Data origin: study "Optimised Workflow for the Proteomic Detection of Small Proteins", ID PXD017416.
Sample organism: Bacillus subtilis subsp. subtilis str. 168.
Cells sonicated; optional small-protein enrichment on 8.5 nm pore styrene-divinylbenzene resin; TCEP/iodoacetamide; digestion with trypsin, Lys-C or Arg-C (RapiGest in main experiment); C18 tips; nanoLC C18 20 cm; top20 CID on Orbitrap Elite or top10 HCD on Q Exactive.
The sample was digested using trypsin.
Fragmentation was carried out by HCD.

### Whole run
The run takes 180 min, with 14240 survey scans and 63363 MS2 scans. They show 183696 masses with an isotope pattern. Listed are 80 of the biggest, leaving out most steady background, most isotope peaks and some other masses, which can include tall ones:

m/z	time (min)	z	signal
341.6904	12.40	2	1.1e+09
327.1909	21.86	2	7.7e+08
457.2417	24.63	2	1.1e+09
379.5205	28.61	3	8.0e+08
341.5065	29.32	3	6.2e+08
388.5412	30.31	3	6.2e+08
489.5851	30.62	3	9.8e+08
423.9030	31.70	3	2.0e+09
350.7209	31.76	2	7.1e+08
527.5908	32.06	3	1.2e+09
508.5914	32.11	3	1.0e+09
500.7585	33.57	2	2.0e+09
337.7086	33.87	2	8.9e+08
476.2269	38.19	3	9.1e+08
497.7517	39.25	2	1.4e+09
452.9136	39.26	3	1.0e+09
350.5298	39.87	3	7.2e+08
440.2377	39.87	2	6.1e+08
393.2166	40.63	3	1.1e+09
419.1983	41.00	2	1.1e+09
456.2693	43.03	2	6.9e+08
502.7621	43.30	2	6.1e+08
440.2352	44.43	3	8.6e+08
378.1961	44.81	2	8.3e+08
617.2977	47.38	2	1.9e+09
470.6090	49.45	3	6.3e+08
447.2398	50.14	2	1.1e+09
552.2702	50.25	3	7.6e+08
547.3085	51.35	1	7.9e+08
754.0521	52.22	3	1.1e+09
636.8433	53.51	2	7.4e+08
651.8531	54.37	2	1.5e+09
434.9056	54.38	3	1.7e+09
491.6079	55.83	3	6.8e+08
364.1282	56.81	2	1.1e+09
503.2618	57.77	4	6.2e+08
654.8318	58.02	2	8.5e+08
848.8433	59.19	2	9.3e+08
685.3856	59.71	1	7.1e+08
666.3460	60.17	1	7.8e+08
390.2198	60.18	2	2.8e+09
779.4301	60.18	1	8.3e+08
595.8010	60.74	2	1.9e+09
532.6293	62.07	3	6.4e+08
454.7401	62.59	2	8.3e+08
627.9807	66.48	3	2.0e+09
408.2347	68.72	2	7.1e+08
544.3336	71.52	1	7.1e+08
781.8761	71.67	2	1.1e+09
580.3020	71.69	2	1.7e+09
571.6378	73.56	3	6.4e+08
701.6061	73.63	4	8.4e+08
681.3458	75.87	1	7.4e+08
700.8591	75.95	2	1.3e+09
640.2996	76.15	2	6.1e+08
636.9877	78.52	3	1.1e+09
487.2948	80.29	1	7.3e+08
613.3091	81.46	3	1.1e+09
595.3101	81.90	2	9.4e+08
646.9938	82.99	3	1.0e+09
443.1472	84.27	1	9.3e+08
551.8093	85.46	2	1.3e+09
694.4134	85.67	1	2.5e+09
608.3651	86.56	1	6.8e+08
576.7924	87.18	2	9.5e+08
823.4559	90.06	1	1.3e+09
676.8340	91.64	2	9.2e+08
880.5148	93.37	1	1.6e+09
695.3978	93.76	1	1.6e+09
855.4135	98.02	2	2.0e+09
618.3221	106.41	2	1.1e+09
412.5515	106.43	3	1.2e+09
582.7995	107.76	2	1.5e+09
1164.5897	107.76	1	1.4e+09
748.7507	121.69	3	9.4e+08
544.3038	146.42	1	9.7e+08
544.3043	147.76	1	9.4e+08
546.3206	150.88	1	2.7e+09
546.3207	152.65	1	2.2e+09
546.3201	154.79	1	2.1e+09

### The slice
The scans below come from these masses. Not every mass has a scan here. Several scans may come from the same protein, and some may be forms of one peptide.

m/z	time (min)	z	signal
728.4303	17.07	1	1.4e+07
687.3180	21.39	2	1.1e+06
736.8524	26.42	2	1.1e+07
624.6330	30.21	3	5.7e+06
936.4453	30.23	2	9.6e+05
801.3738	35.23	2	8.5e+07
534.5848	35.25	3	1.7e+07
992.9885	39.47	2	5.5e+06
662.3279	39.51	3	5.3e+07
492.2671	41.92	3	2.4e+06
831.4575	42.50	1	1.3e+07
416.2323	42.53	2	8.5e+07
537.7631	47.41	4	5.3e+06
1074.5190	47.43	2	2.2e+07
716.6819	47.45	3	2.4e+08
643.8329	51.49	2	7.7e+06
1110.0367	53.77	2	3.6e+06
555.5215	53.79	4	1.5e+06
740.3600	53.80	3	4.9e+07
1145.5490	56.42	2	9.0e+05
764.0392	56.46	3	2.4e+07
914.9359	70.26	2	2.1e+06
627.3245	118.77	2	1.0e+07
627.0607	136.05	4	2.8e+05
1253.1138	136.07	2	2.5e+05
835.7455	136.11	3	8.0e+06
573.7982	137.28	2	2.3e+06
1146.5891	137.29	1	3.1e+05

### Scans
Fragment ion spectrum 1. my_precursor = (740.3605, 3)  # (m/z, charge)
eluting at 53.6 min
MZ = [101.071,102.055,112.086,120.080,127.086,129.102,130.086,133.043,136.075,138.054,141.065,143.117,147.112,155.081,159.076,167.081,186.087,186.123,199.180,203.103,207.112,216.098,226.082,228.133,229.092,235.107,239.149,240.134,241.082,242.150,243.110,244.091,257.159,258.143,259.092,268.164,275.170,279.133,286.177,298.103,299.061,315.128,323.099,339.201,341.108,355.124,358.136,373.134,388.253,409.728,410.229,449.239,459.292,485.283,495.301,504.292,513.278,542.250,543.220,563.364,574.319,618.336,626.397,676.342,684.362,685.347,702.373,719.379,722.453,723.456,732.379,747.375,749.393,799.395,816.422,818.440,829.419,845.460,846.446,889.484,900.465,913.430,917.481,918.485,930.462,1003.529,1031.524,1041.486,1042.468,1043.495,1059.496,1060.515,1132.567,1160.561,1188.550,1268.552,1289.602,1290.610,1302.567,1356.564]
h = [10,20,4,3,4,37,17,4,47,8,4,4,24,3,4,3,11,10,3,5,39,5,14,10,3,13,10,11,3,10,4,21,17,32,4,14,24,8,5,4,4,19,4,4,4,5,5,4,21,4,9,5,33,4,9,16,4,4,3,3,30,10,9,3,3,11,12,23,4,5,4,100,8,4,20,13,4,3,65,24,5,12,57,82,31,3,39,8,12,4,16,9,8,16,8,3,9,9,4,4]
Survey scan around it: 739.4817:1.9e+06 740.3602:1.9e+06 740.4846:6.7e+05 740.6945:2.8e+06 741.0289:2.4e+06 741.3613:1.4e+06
Fragment matches: 147.112 y1, 275.170 y2, 388.253 y3, 459.292 y4, 574.319 y5, 702.373 y6, 816.422 y7, 930.462 y8, 1059.496 y9, 1188.550 y10, 235.107 b2, 504.292 b4, 618.336 b5, 747.375 b6, 846.446 b7, 917.481 b8, 1031.524 b9, 1160.561 b10, 1289.602 b11, 129.102 y1-H2O, 130.086 y1-NH3, 257.159 y2-H2O, 258.143 y2-NH3, 684.362 y6-H2O, 685.347 y6-NH3, 799.395 y7-NH3, 913.430 y8-NH3, 1041.486 y9-H2O, 1042.468 y9-NH3, 829.419 b7-NH3, 900.465 b8-NH3, 207.112 a2, 719.379 a6, 889.484 a8, 1003.529 a9, 1132.567 a10, 186.087 internal AN, 216.098 internal NE-CO, 226.082 internal NE-H2O, 229.092 internal NN, 241.082 internal EE-H2O, 242.150 internal LQ, 243.110 internal NQ, 244.091 internal NE, 259.092 internal EE, 315.128 internal ANE, 355.124 internal NEE-H2O, 358.136 internal ENN, 373.134 internal NEE, 513.278 internal IRNE, 101.071 Imm-Q, 102.055 Imm-E, 112.086 Imm-R-NH3, 136.075 Imm-Y, 1290.610 b11 M+1
Top candidate: AYIRNEVANEENNQDALQK
Conf.: very strong, 99%
Protein: Large ribosomal subunit protein bL17 (rplQ, P20277)

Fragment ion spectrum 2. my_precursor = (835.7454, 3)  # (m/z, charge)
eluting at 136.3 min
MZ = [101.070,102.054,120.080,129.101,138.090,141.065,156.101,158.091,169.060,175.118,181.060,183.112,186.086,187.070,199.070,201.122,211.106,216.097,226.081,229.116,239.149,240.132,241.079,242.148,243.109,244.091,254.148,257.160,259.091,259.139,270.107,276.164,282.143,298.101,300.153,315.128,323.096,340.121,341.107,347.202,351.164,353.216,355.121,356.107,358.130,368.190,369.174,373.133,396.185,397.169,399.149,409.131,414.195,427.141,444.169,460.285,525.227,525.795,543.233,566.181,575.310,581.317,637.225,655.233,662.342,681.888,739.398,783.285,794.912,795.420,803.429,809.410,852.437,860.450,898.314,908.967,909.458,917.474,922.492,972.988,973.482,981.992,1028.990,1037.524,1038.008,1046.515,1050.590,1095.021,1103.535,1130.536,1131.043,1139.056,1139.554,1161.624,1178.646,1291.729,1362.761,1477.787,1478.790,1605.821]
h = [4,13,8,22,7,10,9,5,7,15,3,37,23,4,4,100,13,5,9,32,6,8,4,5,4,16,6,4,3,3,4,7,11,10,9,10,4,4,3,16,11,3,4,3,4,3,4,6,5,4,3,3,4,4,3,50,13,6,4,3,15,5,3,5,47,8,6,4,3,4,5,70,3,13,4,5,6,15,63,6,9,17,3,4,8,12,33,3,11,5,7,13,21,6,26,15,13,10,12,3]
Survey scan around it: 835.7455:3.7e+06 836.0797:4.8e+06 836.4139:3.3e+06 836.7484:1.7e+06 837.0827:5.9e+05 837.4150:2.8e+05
Fragment matches: 175.118 y1, 276.164 y2, 347.202 y3, 460.285 y4, 575.310 y5, 662.342 y6, 809.410 y7, 922.492 y8, 1050.590 y9, 525.795 y9^2+, 1178.646 y10, 1291.729 y11, 1362.761 y12, 681.888 y12^2+, 1477.787 y13, 739.398 y13^2+, 803.429 y14^2+, 860.450 y15^2+, 917.474 y16^2+, 981.992 y17^2+, 1046.515 y18^2+, 1103.535 y19^2+, 1139.056 y20^2+, 229.116 b2, 300.153 b3, 414.195 b4, 543.233 b5, 158.091 y1-NH3, 259.139 y2-NH3, 1161.624 y10-NH3, 581.317 y10-NH3^2+, 794.912 y14-NH3^2+, 908.967 y16-NH3^2+, 972.988 y17-H2O^2+, 973.482 y17-NH3^2+, 1038.008 y18-NH3^2+, 1095.021 y19-NH3^2+, 1130.536 y20-NH3^2+, 211.106 b2-H2O, 282.143 b3-H2O, 396.185 b4-H2O, 397.169 b4-NH3, 525.227 b5-H2O, 102.054 a1, 201.122 a2, 186.086 internal AN, 187.070 internal DA, 216.097 internal NE-CO, 226.081 internal NE-H2O, 241.079 internal EE-H2O, 242.148 internal LQ, 243.109 internal NQ, 244.091 internal NE, 257.160 internal QK, 259.091 internal EE, 315.128 internal ANE, 340.121 internal ENN-H2O, 355.121 internal NEE-H2O, 358.130 internal ENN, 373.133 internal NEE, 444.169 internal ANEE, 101.070 Imm-Q, 120.080 Imm-F, 795.420 y14-NH3^2+ M+1, 1131.043 y20-NH3^2+ M+1, 1139.554 y20^2+ M+1, 1478.790 y13 M+1
Top candidate: EVANEENNQDALQKLFSDIATR
Conf.: very strong, 99%
Protein: Large ribosomal subunit protein bL17 (rplQ, P20277)

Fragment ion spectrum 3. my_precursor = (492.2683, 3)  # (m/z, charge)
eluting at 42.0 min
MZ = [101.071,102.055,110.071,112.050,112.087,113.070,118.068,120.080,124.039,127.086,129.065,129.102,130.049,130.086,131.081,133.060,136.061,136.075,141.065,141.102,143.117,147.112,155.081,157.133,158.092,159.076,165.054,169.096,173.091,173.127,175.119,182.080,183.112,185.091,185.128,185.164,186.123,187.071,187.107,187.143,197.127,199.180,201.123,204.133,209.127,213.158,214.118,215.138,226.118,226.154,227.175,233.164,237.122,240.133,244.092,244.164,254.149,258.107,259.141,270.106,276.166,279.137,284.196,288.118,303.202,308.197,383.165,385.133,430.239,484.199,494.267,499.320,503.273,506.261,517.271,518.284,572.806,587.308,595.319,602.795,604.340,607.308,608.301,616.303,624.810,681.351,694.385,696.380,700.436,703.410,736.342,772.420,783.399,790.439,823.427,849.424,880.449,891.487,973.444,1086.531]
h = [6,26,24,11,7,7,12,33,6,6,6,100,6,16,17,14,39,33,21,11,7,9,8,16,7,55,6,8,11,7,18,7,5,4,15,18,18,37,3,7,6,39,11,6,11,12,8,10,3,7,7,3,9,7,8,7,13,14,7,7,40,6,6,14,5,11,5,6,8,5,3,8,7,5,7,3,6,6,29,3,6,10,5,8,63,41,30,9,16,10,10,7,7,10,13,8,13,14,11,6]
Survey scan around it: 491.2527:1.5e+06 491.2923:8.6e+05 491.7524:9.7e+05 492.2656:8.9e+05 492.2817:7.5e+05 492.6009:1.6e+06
Fragment matches: 175.119 y1, 276.166 y2, 506.261 y4, 607.308 y5, 736.342 y6, 849.424 y7, 503.273 y8^2+, 624.810 y10^2+, 681.351 y11^2+, 227.175 b2, 158.092 y1-NH3, 259.141 y2-NH3, 494.267 y8-H2O^2+, 616.303 y10-NH3^2+, 199.180 a2, 102.055 Imm-E, 112.087 Imm-R-NH3
Top candidate: IINERIETTETR
Conf.: very strong, 99%
Protein: Large ribosomal subunit protein bL17 (rplQ, P20277)

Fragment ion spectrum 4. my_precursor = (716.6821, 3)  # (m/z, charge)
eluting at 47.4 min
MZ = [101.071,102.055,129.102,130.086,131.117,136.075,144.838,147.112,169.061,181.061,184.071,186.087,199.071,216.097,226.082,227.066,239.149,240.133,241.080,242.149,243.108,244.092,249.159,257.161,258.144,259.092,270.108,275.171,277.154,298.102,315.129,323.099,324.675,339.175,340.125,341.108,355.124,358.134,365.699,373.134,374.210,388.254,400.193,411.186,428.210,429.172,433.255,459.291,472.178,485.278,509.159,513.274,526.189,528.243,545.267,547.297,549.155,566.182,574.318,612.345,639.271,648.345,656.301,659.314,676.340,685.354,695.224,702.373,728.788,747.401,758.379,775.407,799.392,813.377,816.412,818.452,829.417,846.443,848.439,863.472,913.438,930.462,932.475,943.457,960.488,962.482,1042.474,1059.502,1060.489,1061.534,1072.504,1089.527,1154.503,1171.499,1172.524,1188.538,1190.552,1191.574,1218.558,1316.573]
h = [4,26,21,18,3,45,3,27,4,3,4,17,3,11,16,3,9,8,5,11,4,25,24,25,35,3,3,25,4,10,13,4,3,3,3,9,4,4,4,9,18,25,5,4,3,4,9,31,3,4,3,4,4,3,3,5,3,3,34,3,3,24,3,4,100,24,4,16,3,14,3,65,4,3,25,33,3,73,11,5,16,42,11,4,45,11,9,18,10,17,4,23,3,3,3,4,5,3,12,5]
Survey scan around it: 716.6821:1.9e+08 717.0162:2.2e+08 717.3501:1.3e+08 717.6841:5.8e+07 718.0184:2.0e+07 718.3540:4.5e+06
Compared with scan 1, this peptide measures about 71.04 Da lighter. Recurring here: scan 1's y3, y4, y5, y6, y7, y8, y9 and y10. Shifted by that mass: scan 1's b4 to 433.255 (b3 here), b5 to 547.297 (b4 here), b6 to 676.340 (b5 here), b7 to 775.407 (b6 here), b8 to 846.443 (b7 here).
Fragment matches: 147.112 y1, 275.171 y2, 388.254 y3, 459.291 y4, 574.318 y5, 702.373 y6, 816.412 y7, 930.462 y8, 1059.502 y9, 1188.538 y10, 277.154 b2, 433.255 b3, 547.297 b4, 676.340 b5, 775.407 b6, 846.443 b7, 960.488 b8, 1089.527 b9, 545.267 b9^2+, 129.102 y1-H2O, 130.086 y1-NH3, 257.161 y2-H2O, 258.144 y2-NH3, 685.354 y6-NH3, 799.392 y7-NH3, 913.438 y8-NH3, 1042.474 y9-NH3, 659.314 b5-NH3, 758.379 b6-NH3, 829.417 b7-NH3, 943.457 b8-NH3, 1072.504 b9-NH3, 249.159 a2, 648.345 a5, 818.452 a7, 1061.534 a9, 186.087 internal AN, 216.097 internal NE-CO, 226.082 internal NE-H2O, 241.080 internal EE-H2O, 242.149 internal LQ, 243.108 internal NQ, 244.092 internal NE, 259.092 internal EE, 315.129 internal ANE, 340.125 internal ENN-H2O, 355.124 internal NEE-H2O, 358.134 internal ENN, 373.134 internal NEE, 400.193 internal RNE, 428.210 internal QDAL, 429.172 internal NQDA, 472.178 internal NNQD, 513.274 internal IRNE, 101.071 Imm-Q, 102.055 Imm-E, 136.075 Imm-Y
Top candidate: YIRNEVANEENNQDALQK
Conf.: very strong, 99%
Protein: Large ribosomal subunit protein bL17 (rplQ, P20277)

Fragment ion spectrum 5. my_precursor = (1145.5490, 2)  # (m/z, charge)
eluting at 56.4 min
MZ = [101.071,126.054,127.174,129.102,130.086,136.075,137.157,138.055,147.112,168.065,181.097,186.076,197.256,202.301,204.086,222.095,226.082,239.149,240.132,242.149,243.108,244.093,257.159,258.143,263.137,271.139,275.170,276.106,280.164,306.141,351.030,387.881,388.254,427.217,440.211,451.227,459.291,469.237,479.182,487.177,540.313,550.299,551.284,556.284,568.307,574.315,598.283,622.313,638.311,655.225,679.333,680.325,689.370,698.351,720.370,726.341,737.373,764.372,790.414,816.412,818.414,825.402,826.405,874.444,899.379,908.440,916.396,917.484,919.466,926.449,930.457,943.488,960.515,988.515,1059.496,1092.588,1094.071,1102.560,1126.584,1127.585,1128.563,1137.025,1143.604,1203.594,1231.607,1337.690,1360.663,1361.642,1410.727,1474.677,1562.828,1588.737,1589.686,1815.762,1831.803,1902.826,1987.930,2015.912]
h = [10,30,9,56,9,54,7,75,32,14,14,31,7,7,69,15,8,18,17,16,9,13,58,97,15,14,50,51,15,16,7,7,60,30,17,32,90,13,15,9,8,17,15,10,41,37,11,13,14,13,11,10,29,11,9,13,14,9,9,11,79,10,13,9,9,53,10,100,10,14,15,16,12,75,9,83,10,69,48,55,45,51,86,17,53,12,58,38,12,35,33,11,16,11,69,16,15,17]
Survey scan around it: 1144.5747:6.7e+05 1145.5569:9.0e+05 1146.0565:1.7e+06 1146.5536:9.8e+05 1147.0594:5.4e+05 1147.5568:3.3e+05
Against scan 1, the neutral mass is about 71.02 Da heavier. Shared peaks include that scan's y1, y2, y3, y4, y5, y7, y8 and y9. Moved by the same mass: scan 1's b5 to 689.370 (b6 here), b6 to 818.414 (b7 here), b7 to 917.484 (b8 here), b8 to 988.515 (b9 here), b9 to 1102.560 (b10 here).
Fragment matches: 147.112 y1, 275.170 y2, 388.254 y3, 459.291 y4, 574.315 y5, 816.412 y7, 930.457 y8, 1059.496 y9, 306.141 b3, 689.370 b6, 818.414 b7, 917.484 b8, 988.515 b9, 1102.560 b10, 1231.607 b11, 1360.663 b12, 1474.677 b13, 1588.737 b14, 1831.803 b16, 916.396 b16^2+, 1902.826 b17, 2015.912 b18, 129.102 y1-H2O, 130.086 y1-NH3, 257.159 y2-H2O, 258.143 y2-NH3, 790.414 a7, 960.515 a9, 1987.930 a18, 1137.025 prec-NH3^2+, 226.082 internal NE-H2O, 242.149 internal LQ, 243.108 internal NQ, 244.093 internal NE, 487.177 internal NEEN, 101.071 Imm-Q, 136.075 Imm-Y
Top candidate: AAYIRNEVANEENNQDALQK
Conf.: strong, 90%
Protein: Large ribosomal subunit protein bL17 (rplQ, P20277)

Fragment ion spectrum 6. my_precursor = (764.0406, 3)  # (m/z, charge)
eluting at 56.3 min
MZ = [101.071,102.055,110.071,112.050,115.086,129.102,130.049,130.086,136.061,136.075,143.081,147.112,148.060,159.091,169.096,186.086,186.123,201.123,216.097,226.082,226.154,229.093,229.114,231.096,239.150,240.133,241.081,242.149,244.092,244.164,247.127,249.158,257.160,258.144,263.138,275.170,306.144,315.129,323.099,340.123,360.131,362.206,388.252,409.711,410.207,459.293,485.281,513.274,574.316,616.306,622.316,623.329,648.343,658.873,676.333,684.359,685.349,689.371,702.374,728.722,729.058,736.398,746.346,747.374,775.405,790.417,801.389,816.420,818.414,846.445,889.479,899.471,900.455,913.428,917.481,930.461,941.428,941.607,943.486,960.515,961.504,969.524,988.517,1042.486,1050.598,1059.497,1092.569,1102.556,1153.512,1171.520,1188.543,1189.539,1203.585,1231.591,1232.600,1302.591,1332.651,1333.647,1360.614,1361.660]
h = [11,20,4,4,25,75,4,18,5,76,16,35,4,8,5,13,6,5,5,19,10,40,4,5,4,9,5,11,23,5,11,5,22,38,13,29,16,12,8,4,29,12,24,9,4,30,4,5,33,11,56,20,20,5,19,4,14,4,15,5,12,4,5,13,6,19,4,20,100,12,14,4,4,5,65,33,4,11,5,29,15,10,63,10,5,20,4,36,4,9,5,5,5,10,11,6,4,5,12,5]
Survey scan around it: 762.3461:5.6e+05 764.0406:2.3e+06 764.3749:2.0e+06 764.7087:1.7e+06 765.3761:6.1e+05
The same neutral mass as scan 5, at another charge and at about the same time. The peaks in common include scan 5's y1, y2, y3, y4, y5, y7, y8 and y9.
Fragment matches: 147.112 y1, 275.170 y2, 388.252 y3, 459.293 y4, 574.316 y5, 702.374 y6, 816.420 y7, 930.461 y8, 1059.497 y9, 1188.543 y10, 1302.591 y11, 143.081 b2, 306.144 b3, 689.371 b6, 818.414 b7, 409.711 b7^2+, 917.481 b8, 988.517 b9, 1102.556 b10, 1231.591 b11, 616.306 b11^2+, 129.102 y1-H2O, 130.086 y1-NH3, 257.160 y2-H2O, 258.144 y2-NH3, 684.359 y6-H2O, 685.349 y6-NH3, 913.428 y8-NH3, 1042.486 y9-NH3, 1171.520 y10-NH3, 899.471 b8-H2O, 900.455 b8-NH3, 115.086 a2, 790.417 a7, 186.086 internal AN, 216.097 internal NE-CO, 226.082 internal NE-H2O, 229.093 internal NN, 242.149 internal LQ, 244.092 internal NE, 315.129 internal ANE, 513.274 internal IRNE, 101.071 Imm-Q, 102.055 Imm-E, 136.075 Imm-Y, 1189.539 y10 M+1, 1232.600 b11 M+1
Top candidate: AAYIRNEVANEENNQDALQK
Conf.: very strong, 99%
Protein: Large ribosomal subunit protein bL17 (rplQ, P20277)

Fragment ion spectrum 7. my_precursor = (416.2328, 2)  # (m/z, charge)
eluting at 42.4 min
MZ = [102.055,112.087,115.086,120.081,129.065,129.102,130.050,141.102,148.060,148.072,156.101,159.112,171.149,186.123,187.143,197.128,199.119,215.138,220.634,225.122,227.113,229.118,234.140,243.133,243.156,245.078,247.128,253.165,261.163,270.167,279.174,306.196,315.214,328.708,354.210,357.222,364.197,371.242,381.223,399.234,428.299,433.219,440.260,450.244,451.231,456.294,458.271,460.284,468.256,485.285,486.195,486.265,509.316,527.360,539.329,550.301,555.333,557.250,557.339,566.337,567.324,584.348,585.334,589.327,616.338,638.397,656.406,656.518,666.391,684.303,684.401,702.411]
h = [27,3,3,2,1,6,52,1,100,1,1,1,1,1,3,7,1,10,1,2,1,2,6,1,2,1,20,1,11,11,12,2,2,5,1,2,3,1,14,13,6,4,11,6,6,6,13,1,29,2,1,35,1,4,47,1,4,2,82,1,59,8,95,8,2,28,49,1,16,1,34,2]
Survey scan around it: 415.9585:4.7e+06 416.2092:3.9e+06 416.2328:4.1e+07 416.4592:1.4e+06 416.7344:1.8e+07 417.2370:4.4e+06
Fragment matches: 148.060 y1, 247.128 y2, 589.327 y5, 702.411 y6, 243.133 b2, 399.234 b3, 486.265 b4, 585.334 b5, 684.401 b6, 130.050 y1-H2O, 229.118 y2-H2O, 225.122 b2-H2O, 381.223 b3-H2O, 468.256 b4-H2O, 567.324 b5-H2O, 666.391 b6-H2O, 102.055 a1, 215.138 a2, 371.242 a3, 458.271 a4, 557.339 a5, 656.406 a6, 357.222 internal LRS, 456.294 internal LRSV, 112.087 Imm-R-NH3
Top candidate: ELRSVVE
Conf.: very strong, 99%
Protein: Large ribosomal subunit protein bL17 (rplQ, P20277)

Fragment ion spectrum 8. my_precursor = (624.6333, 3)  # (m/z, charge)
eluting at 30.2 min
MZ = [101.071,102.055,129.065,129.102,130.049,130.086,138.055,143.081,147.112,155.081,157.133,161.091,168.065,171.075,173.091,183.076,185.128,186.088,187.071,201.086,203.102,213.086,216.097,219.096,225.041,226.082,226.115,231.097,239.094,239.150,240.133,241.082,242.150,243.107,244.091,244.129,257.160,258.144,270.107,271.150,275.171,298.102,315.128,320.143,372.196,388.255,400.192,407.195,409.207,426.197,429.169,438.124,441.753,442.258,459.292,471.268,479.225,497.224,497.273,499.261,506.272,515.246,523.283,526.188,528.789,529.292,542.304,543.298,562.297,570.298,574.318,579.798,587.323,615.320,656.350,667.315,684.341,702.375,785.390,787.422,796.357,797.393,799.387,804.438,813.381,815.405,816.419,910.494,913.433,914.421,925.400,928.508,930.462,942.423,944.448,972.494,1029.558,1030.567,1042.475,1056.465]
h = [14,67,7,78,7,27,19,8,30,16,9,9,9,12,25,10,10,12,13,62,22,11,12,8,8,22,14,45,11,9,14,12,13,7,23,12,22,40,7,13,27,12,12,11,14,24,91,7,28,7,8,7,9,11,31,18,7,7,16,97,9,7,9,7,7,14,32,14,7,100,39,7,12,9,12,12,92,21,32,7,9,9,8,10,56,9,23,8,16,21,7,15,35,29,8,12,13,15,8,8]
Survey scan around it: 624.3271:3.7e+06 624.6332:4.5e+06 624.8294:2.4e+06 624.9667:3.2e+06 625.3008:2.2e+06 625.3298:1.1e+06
Against scan 4, this peptide measures about 276.15 Da lighter. Recurring here: that scan's y1, y2, y3, y4, y5, y6, y7 and y8. Shifted by that mass: that scan's b4 to 271.150 (b2 here), b5 to 400.192 (b3 here), b6 to 499.261 (b4 here), b7 to 570.298 (b5 here), b8 to 684.341 (b6 here).
Fragment matches: 147.112 y1, 275.171 y2, 388.255 y3, 459.292 y4, 574.318 y5, 702.375 y6, 816.419 y7, 930.462 y8, 271.150 b2, 400.192 b3, 499.261 b4, 570.298 b5, 684.341 b6, 813.381 b7, 407.195 b7^2+, 942.423 b8, 1056.465 b9, 129.102 y1-H2O, 130.086 y1-NH3, 257.160 y2-H2O, 258.144 y2-NH3, 799.387 y7-NH3, 913.433 y8-NH3, 1042.475 y9-NH3, 667.315 b6-NH3, 796.357 b7-NH3, 925.400 b8-NH3, 372.196 a3, 471.268 a4, 542.304 a5, 656.350 a6, 785.390 a7, 157.133 internal AL-CO, 185.128 internal AL, 186.088 internal AN, 187.071 internal DA, 216.097 internal NE-CO, 226.082 internal NE-H2O, 242.150 internal LQ, 243.107 internal NQ, 244.091 internal NE, 315.128 internal ANE, 429.169 internal NQDA, 101.071 Imm-Q, 102.055 Imm-E
Top candidate: RNEVANEENNQDALQK
Conf.: very strong, 99%
Protein: Large ribosomal subunit protein bL17 (rplQ, P20277)

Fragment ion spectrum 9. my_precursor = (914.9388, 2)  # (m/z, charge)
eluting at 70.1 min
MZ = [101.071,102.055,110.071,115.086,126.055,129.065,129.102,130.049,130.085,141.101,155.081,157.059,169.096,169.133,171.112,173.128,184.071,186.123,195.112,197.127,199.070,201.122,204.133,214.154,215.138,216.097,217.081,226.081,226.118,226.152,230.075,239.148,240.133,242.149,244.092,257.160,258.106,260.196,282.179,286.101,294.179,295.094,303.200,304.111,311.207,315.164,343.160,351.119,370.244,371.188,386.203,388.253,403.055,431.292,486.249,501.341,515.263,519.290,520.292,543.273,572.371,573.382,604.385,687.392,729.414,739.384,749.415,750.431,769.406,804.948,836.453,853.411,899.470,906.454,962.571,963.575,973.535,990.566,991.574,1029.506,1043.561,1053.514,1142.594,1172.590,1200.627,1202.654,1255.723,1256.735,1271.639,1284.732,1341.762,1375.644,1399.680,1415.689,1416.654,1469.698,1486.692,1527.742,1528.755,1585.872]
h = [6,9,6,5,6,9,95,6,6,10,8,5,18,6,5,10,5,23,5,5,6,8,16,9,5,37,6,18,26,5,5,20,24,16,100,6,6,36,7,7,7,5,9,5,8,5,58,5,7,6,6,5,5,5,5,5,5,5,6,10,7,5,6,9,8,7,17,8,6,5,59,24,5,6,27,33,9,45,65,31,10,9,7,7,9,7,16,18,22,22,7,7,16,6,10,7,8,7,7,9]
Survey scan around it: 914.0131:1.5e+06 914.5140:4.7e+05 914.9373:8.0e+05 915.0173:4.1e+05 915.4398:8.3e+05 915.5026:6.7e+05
Fragment matches: 260.196 y2, 388.253 y3, 501.341 y4, 572.371 y5, 687.392 y6, 1043.561 y9, 1172.590 y10, 1415.689 y12, 1486.692 y13, 244.092 b2, 343.160 b3, 370.244 y3-H2O, 1469.698 y13-NH3, 226.081 b2-H2O, 216.097 a2, 315.164 a3, 101.071 Imm-Q, 102.055 Imm-E
Top candidate: NEVANEENNQDALQKL
Conf.: very strong, 99%
Protein: Large ribosomal subunit protein bL17 (rplQ, P20277)

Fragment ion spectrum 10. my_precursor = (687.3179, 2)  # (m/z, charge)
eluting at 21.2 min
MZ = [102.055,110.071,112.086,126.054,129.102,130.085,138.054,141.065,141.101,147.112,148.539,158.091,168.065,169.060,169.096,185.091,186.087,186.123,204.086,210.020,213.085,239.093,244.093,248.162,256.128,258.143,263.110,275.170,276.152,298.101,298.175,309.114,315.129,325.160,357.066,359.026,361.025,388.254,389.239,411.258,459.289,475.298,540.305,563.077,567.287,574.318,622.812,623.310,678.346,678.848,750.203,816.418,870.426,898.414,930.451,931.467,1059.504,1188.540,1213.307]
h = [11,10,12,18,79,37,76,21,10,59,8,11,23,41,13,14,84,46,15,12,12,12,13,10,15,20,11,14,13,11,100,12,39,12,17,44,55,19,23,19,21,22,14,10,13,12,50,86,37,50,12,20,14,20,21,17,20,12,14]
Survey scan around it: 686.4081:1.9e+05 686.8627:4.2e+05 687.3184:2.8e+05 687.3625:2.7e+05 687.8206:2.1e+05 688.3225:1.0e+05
Against scan 8, this peptide measures about 498.26 Da lighter. Recurring here: that scan's y1, y2, y3, y4, y5 and y7. Shifted by that mass: that scan's b6 to 186.087 (b2 here), b7 to 315.129 (b3 here).
Fragment matches: 147.112 y1, 275.170 y2, 388.254 y3, 459.289 y4, 574.318 y5, 816.418 y7, 1059.504 y9, 1188.540 y10, 186.087 b2, 315.129 b3, 129.102 y1-H2O, 130.085 y1-NH3, 258.143 y2-NH3, 169.060 b2-NH3, 298.101 b3-NH3, 158.091 a2, 102.055 Imm-E
Top candidate: ANEENNQDALQK
Conf.: very strong, 99%
Protein: Large ribosomal subunit protein bL17 (rplQ, P20277)

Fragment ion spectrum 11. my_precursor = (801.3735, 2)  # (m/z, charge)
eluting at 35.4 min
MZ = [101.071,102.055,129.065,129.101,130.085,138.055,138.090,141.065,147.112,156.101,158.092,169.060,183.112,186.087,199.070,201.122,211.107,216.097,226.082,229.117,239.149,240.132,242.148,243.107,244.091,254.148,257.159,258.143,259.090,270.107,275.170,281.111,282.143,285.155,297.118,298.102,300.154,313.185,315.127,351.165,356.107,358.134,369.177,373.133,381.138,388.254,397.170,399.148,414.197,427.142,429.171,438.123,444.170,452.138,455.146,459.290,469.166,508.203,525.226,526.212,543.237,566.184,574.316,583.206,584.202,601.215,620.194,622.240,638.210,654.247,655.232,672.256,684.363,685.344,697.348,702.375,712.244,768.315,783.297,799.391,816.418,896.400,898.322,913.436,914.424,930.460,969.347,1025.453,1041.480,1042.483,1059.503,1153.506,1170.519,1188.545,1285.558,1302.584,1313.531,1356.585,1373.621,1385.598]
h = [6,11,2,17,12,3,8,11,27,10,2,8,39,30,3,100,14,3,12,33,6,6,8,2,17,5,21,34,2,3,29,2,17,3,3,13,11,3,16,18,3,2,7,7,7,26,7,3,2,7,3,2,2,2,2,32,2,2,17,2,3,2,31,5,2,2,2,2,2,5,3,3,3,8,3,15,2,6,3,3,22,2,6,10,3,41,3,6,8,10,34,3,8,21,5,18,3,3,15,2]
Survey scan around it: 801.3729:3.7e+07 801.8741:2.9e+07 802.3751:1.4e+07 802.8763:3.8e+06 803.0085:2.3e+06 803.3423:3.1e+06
Against scan 10, the neutral mass is about 228.11 Da heavier. Shared peaks include scan 10's y1, y2, y3, y4, y5, y7, y9 and y10. Shifted by that mass: scan 10's b2 to 414.197 (b4 here), b3 to 543.237 (b5 here).
Fragment matches: 147.112 y1, 275.170 y2, 388.254 y3, 459.290 y4, 574.316 y5, 702.375 y6, 816.418 y7, 930.460 y8, 1059.503 y9, 1188.545 y10, 1302.584 y11, 1373.621 y12, 229.117 b2, 300.154 b3, 414.197 b4, 543.237 b5, 129.101 y1-H2O, 130.085 y1-NH3, 257.159 y2-H2O, 258.143 y2-NH3, 684.363 y6-H2O, 685.344 y6-NH3, 799.391 y7-NH3, 913.436 y8-NH3, 1042.483 y9-NH3, 1285.558 y11-NH3, 1356.585 y12-NH3, 211.107 b2-H2O, 282.143 b3-H2O, 397.170 b4-NH3, 525.226 b5-H2O, 526.212 b5-NH3, 768.315 b7-H2O, 102.055 a1, 201.122 a2, 158.092 internal AN-CO, 186.087 internal AN, 216.097 internal NE-CO, 226.082 internal NE-H2O, 242.148 internal LQ, 243.107 internal NQ, 244.091 internal NE, 259.090 internal EE, 285.155 internal VAN, 297.118 internal ANE-H2O, 313.185 internal ALQ, 315.127 internal ANE, 358.134 internal ENN, 373.133 internal NEE, 429.171 internal NQDA, 444.170 internal ANEE, 101.071 Imm-Q
Top candidate: EVANEENNQDALQK
Conf.: very strong, 99%
Protein: Large ribosomal subunit protein bL17 (rplQ, P20277)

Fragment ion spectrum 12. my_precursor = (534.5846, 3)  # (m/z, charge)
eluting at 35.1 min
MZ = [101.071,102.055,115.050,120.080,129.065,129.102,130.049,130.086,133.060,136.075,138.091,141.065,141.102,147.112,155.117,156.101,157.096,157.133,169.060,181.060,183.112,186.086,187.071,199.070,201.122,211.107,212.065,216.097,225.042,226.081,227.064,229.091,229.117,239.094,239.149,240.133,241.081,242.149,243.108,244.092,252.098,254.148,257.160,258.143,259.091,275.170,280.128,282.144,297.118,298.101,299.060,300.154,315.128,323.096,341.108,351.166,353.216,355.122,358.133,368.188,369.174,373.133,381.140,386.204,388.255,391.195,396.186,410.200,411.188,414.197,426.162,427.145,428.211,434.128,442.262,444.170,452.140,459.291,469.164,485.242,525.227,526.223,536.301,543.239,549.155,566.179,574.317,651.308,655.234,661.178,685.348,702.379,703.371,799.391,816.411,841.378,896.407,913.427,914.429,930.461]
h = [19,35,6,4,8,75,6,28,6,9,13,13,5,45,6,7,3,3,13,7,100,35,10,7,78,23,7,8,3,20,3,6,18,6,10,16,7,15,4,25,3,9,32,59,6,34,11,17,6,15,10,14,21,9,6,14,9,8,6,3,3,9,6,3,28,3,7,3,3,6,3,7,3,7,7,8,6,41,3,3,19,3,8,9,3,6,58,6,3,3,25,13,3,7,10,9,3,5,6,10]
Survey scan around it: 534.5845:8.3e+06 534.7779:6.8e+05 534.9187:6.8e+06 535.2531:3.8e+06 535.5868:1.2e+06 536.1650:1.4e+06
The same neutral mass as scan 11, at another charge and at about the same time. The peaks in common include that scan's y1, y2, y3, y4, y5, y6, y7 and y8.
Fragment matches: 147.112 y1, 275.170 y2, 138.091 y2^2+, 388.255 y3, 459.291 y4, 574.317 y5, 702.379 y6, 816.411 y7, 930.461 y8, 229.117 b2, 300.154 b3, 414.197 b4, 543.239 b5, 129.102 y1-H2O, 130.086 y1-NH3, 257.160 y2-H2O, 258.143 y2-NH3, 442.262 y4-NH3, 685.348 y6-NH3, 799.391 y7-NH3, 913.427 y8-NH3, 211.107 b2-H2O, 282.144 b3-H2O, 396.186 b4-H2O, 525.227 b5-H2O, 102.055 a1, 201.122 a2, 386.204 a4, 186.086 internal AN, 187.071 internal DA, 216.097 internal NE-CO, 226.081 internal NE-H2O, 229.091 internal NN, 241.081 internal EE-H2O, 242.149 internal LQ, 243.108 internal NQ, 244.092 internal NE, 259.091 internal EE, 297.118 internal ANE-H2O, 315.128 internal ANE, 355.122 internal NEE-H2O, 358.133 internal ENN, 373.133 internal NEE, 428.211 internal QDAL, 444.170 internal ANEE, 101.071 Imm-Q
Top candidate: EVANEENNQDALQK
Conf.: very strong, 99%
Protein: Large ribosomal subunit protein bL17 (rplQ, P20277)

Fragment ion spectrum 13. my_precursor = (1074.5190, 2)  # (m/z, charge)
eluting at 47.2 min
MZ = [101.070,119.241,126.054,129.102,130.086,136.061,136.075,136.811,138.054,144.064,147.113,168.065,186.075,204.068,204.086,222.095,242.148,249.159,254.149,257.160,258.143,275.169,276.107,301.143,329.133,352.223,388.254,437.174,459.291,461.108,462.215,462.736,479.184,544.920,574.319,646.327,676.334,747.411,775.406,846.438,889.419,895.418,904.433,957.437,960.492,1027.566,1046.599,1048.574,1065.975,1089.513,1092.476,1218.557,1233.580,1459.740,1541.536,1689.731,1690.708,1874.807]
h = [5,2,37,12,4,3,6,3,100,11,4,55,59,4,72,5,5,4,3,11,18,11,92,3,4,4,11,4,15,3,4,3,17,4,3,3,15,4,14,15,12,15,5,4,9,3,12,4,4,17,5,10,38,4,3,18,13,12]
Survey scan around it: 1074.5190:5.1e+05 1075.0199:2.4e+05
Same neutral mass as scan 4, in a different charge state and at about the same time. Shared peaks include scan 4's b7, b8, b9, y1, y2, y3, y4 and y5.
Fragment matches: 147.113 y1, 275.169 y2, 388.254 y3, 459.291 y4, 574.319 y5, 676.334 b5, 775.406 b6, 846.438 b7, 960.492 b8, 1089.513 b9, 1218.557 b10, 1689.731 b14, 129.102 y1-H2O, 130.086 y1-NH3, 257.160 y2-H2O, 258.143 y2-NH3, 249.159 a2, 747.411 a6, 101.070 Imm-Q, 136.075 Imm-Y
Top candidate: YIRNEVANEENNQDALQK
Conf.: very strong, 99%
Protein: Large ribosomal subunit protein bL17 (rplQ, P20277)

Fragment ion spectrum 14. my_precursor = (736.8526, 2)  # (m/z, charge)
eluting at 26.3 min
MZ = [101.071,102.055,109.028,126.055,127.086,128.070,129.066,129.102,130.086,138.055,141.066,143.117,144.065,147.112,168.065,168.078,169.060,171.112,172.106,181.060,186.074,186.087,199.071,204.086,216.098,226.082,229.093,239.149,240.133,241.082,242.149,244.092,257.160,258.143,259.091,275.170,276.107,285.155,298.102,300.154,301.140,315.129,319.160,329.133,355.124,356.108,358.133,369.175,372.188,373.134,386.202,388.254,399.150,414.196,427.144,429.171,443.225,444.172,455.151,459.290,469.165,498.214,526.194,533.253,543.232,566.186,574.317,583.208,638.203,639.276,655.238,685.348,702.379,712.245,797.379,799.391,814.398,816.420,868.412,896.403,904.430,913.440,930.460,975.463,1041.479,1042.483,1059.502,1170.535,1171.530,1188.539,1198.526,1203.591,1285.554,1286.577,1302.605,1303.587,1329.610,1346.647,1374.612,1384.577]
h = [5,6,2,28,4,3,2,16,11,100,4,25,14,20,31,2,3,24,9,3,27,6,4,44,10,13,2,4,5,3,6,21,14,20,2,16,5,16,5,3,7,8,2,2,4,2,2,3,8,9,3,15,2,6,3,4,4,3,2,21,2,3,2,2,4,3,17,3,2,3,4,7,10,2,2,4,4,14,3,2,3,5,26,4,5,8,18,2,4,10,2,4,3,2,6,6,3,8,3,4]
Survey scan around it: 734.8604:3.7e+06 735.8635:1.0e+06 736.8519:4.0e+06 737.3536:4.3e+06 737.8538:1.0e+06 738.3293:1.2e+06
Compared with scan 10, the neutral mass is about 99.07 Da heavier. Shared peaks include that scan's y1, y2, y3, y4, y5, y7, y9 and y10. Shifted by that mass: that scan's b2 to 285.155 (b3 here), b3 to 414.196 (b4 here).
Fragment matches: 147.112 y1, 275.170 y2, 388.254 y3, 459.290 y4, 574.317 y5, 702.379 y6, 816.420 y7, 930.460 y8, 1059.502 y9, 1188.539 y10, 171.112 b2, 285.155 b3, 414.196 b4, 1198.526 b11, 129.102 y1-H2O, 130.086 y1-NH3, 258.143 y2-NH3, 685.348 y6-NH3, 799.391 y7-NH3, 913.440 y8-NH3, 1042.483 y9-NH3, 1170.535 y10-H2O, 1285.554 y11-NH3, 639.276 b6-H2O, 143.117 a2, 257.160 a3, 386.202 a4, 300.154 internal DAL, 315.129 internal ANE, 355.124 internal NEE-H2O, 358.133 internal ENN, 373.134 internal NEE, 429.171 internal NQDA, 444.172 internal ANEE, 101.071 Imm-Q, 102.055 Imm-E
Top candidate: VANEENNQDALQK
Conf.: very strong, 99%
Protein: Large ribosomal subunit protein bL17 (rplQ, P20277)

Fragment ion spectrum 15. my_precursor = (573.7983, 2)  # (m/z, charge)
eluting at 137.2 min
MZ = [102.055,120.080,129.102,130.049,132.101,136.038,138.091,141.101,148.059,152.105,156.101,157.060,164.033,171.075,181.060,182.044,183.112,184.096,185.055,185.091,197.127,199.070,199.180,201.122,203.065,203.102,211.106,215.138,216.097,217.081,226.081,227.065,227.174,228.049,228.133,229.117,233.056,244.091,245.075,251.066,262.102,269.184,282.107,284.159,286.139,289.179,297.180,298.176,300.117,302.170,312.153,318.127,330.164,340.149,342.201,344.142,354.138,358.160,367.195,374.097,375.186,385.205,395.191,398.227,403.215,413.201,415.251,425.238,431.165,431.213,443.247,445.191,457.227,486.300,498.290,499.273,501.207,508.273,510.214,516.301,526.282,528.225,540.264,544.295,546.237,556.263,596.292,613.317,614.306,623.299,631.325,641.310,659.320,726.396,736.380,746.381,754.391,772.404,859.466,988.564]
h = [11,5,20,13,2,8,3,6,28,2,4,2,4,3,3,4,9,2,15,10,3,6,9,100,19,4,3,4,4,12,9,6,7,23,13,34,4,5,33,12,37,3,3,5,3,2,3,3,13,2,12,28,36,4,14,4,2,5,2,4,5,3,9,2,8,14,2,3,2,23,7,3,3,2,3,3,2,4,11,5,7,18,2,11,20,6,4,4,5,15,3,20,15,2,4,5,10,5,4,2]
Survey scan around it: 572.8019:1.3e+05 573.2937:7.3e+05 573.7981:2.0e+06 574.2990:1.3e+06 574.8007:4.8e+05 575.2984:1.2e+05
Fragment matches: 148.059 y1, 262.102 y2, 375.186 y3, 229.117 b2, 330.164 b3, 431.213 b4, 546.237 b5, 659.320 b6, 772.404 b7, 130.049 y1-H2O, 244.091 y2-H2O, 245.075 y2-NH3, 358.160 y3-NH3, 211.106 b2-H2O, 312.153 b3-H2O, 413.201 b4-H2O, 528.225 b5-H2O, 641.310 b6-H2O, 754.391 b7-H2O, 201.122 a2, 302.170 a3, 403.215 a4, 631.325 a6, 185.091 internal TT-H2O, 197.127 internal LT-H2O, 199.070 internal TD-H2O, 199.180 internal LI-CO, 203.102 internal TT, 215.138 internal LT, 217.081 internal TD, 227.174 internal LI, 228.133 internal IN, 300.117 internal TTD-H2O, 318.127 internal TTD, 342.201 internal DLI, 443.247 internal TDLI, 102.055 Imm-E
Top candidate: DLTTDLIINE
Conf.: very strong, 99%
Protein: Large ribosomal subunit protein bL17 (rplQ, P20277)

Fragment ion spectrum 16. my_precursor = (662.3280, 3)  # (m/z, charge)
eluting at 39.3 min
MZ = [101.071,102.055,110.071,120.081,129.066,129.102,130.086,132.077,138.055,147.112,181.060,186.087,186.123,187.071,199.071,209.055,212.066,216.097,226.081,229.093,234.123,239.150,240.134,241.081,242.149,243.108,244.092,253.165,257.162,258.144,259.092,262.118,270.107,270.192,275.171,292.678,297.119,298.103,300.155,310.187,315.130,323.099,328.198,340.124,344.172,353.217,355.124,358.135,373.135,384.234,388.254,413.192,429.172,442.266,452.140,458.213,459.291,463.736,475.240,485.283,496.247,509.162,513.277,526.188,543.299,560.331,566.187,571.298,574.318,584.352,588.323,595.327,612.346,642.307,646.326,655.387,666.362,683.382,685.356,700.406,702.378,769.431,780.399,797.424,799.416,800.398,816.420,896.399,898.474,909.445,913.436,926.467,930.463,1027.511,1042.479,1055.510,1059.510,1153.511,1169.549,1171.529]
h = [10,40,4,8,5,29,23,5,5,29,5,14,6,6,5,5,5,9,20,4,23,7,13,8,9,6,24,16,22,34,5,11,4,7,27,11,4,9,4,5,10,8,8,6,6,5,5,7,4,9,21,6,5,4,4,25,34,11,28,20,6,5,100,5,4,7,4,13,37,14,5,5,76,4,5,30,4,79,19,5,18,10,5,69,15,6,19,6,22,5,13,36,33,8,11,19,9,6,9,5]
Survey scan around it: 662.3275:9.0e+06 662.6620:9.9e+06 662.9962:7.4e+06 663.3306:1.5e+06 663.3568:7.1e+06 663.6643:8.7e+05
Relative to scan 8, this peptide measures about 113.08 Da heavier. The peaks in common include that scan's y1, y2, y3, y4, y5, y6, y7 and y8. Shifted by that mass: scan 8's b2 to 384.234 (b3 here), b3 to 513.277 (b4 here), b4 to 612.346 (b5 here), b5 to 683.382 (b6 here), b6 to 797.424 (b7 here).
Fragment matches: 147.112 y1, 275.171 y2, 388.254 y3, 459.291 y4, 574.318 y5, 702.378 y6, 816.420 y7, 930.463 y8, 1059.510 y9, 270.192 b2, 384.234 b3, 513.277 b4, 612.346 b5, 683.382 b6, 797.424 b7, 926.467 b8, 463.736 b8^2+, 1055.510 b9, 1169.549 b10, 642.307 b11^2+, 129.102 y1-H2O, 130.086 y1-NH3, 257.162 y2-H2O, 258.144 y2-NH3, 442.266 y4-NH3, 685.356 y6-NH3, 913.436 y8-NH3, 1042.479 y9-NH3, 1171.529 y10-NH3, 253.165 b2-NH3, 496.247 b4-NH3, 780.399 b7-NH3, 909.445 b8-NH3, 485.283 a4, 584.352 a5, 655.387 a6, 769.431 a7, 898.474 a8, 1027.511 a9, 186.087 internal AN, 187.071 internal DA, 216.097 internal NE-CO, 226.081 internal NE-H2O, 229.093 internal NN, 241.081 internal EE-H2O, 242.149 internal LQ, 243.108 internal NQ, 244.092 internal NE, 259.092 internal EE, 297.119 internal ANE-H2O, 300.155 internal EVA, 315.130 internal ANE, 340.124 internal ENN-H2O, 355.124 internal NEE-H2O, 358.135 internal ENN, 373.135 internal NEE, 429.172 internal NQDA, 101.071 Imm-Q, 102.055 Imm-E
Top candidate: IRNEVANEENNQDALQK
Conf.: very strong, 99%
Protein: Large ribosomal subunit protein bL17 (rplQ, P20277)

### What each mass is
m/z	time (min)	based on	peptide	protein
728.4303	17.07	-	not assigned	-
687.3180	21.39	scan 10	ANEENNQDALQK	rplQ
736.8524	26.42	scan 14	VANEENNQDALQK	rplQ
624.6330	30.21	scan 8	RNEVANEENNQDALQK	rplQ
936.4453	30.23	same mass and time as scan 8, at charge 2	RNEVANEENNQDALQK	rplQ
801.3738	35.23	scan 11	EVANEENNQDALQK	rplQ
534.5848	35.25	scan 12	EVANEENNQDALQK	rplQ
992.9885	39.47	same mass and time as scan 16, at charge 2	IRNEVANEENNQDALQK	rplQ
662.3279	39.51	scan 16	IRNEVANEENNQDALQK	rplQ
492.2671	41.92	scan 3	IINERIETTETR	rplQ
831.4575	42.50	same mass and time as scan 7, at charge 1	ELRSVVE	rplQ
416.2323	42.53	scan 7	ELRSVVE	rplQ
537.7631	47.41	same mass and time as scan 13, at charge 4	YIRNEVANEENNQDALQK	rplQ
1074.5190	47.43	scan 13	YIRNEVANEENNQDALQK	rplQ
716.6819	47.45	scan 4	YIRNEVANEENNQDALQK	rplQ
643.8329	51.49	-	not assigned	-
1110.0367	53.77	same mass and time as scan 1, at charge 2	AYIRNEVANEENNQDALQK	rplQ
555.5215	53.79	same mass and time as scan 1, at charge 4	AYIRNEVANEENNQDALQK	rplQ
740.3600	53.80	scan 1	AYIRNEVANEENNQDALQK	rplQ
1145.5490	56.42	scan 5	AAYIRNEVANEENNQDALQK	rplQ
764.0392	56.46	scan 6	AAYIRNEVANEENNQDALQK	rplQ
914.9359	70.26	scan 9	NEVANEENNQDALQKL	rplQ
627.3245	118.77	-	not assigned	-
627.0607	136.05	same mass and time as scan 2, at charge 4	EVANEENNQDALQKLFSDIATR	rplQ
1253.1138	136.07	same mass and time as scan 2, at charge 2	EVANEENNQDALQKLFSDIATR	rplQ
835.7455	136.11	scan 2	EVANEENNQDALQKLFSDIATR	rplQ
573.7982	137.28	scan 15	DLTTDLIINE	rplQ
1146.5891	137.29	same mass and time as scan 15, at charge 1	DLTTDLIINE	rplQ

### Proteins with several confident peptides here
- Scans 1, 2, 3, 4, 5, 6, 7, 8, 9, 10, 11, 12, 13, 14, 15 and 16: 13 peptides of Large ribosomal subunit protein bL17 (rplQ, P20277). These scans cover residues 19-36, 39-45 and 63-90 of its 120 residues.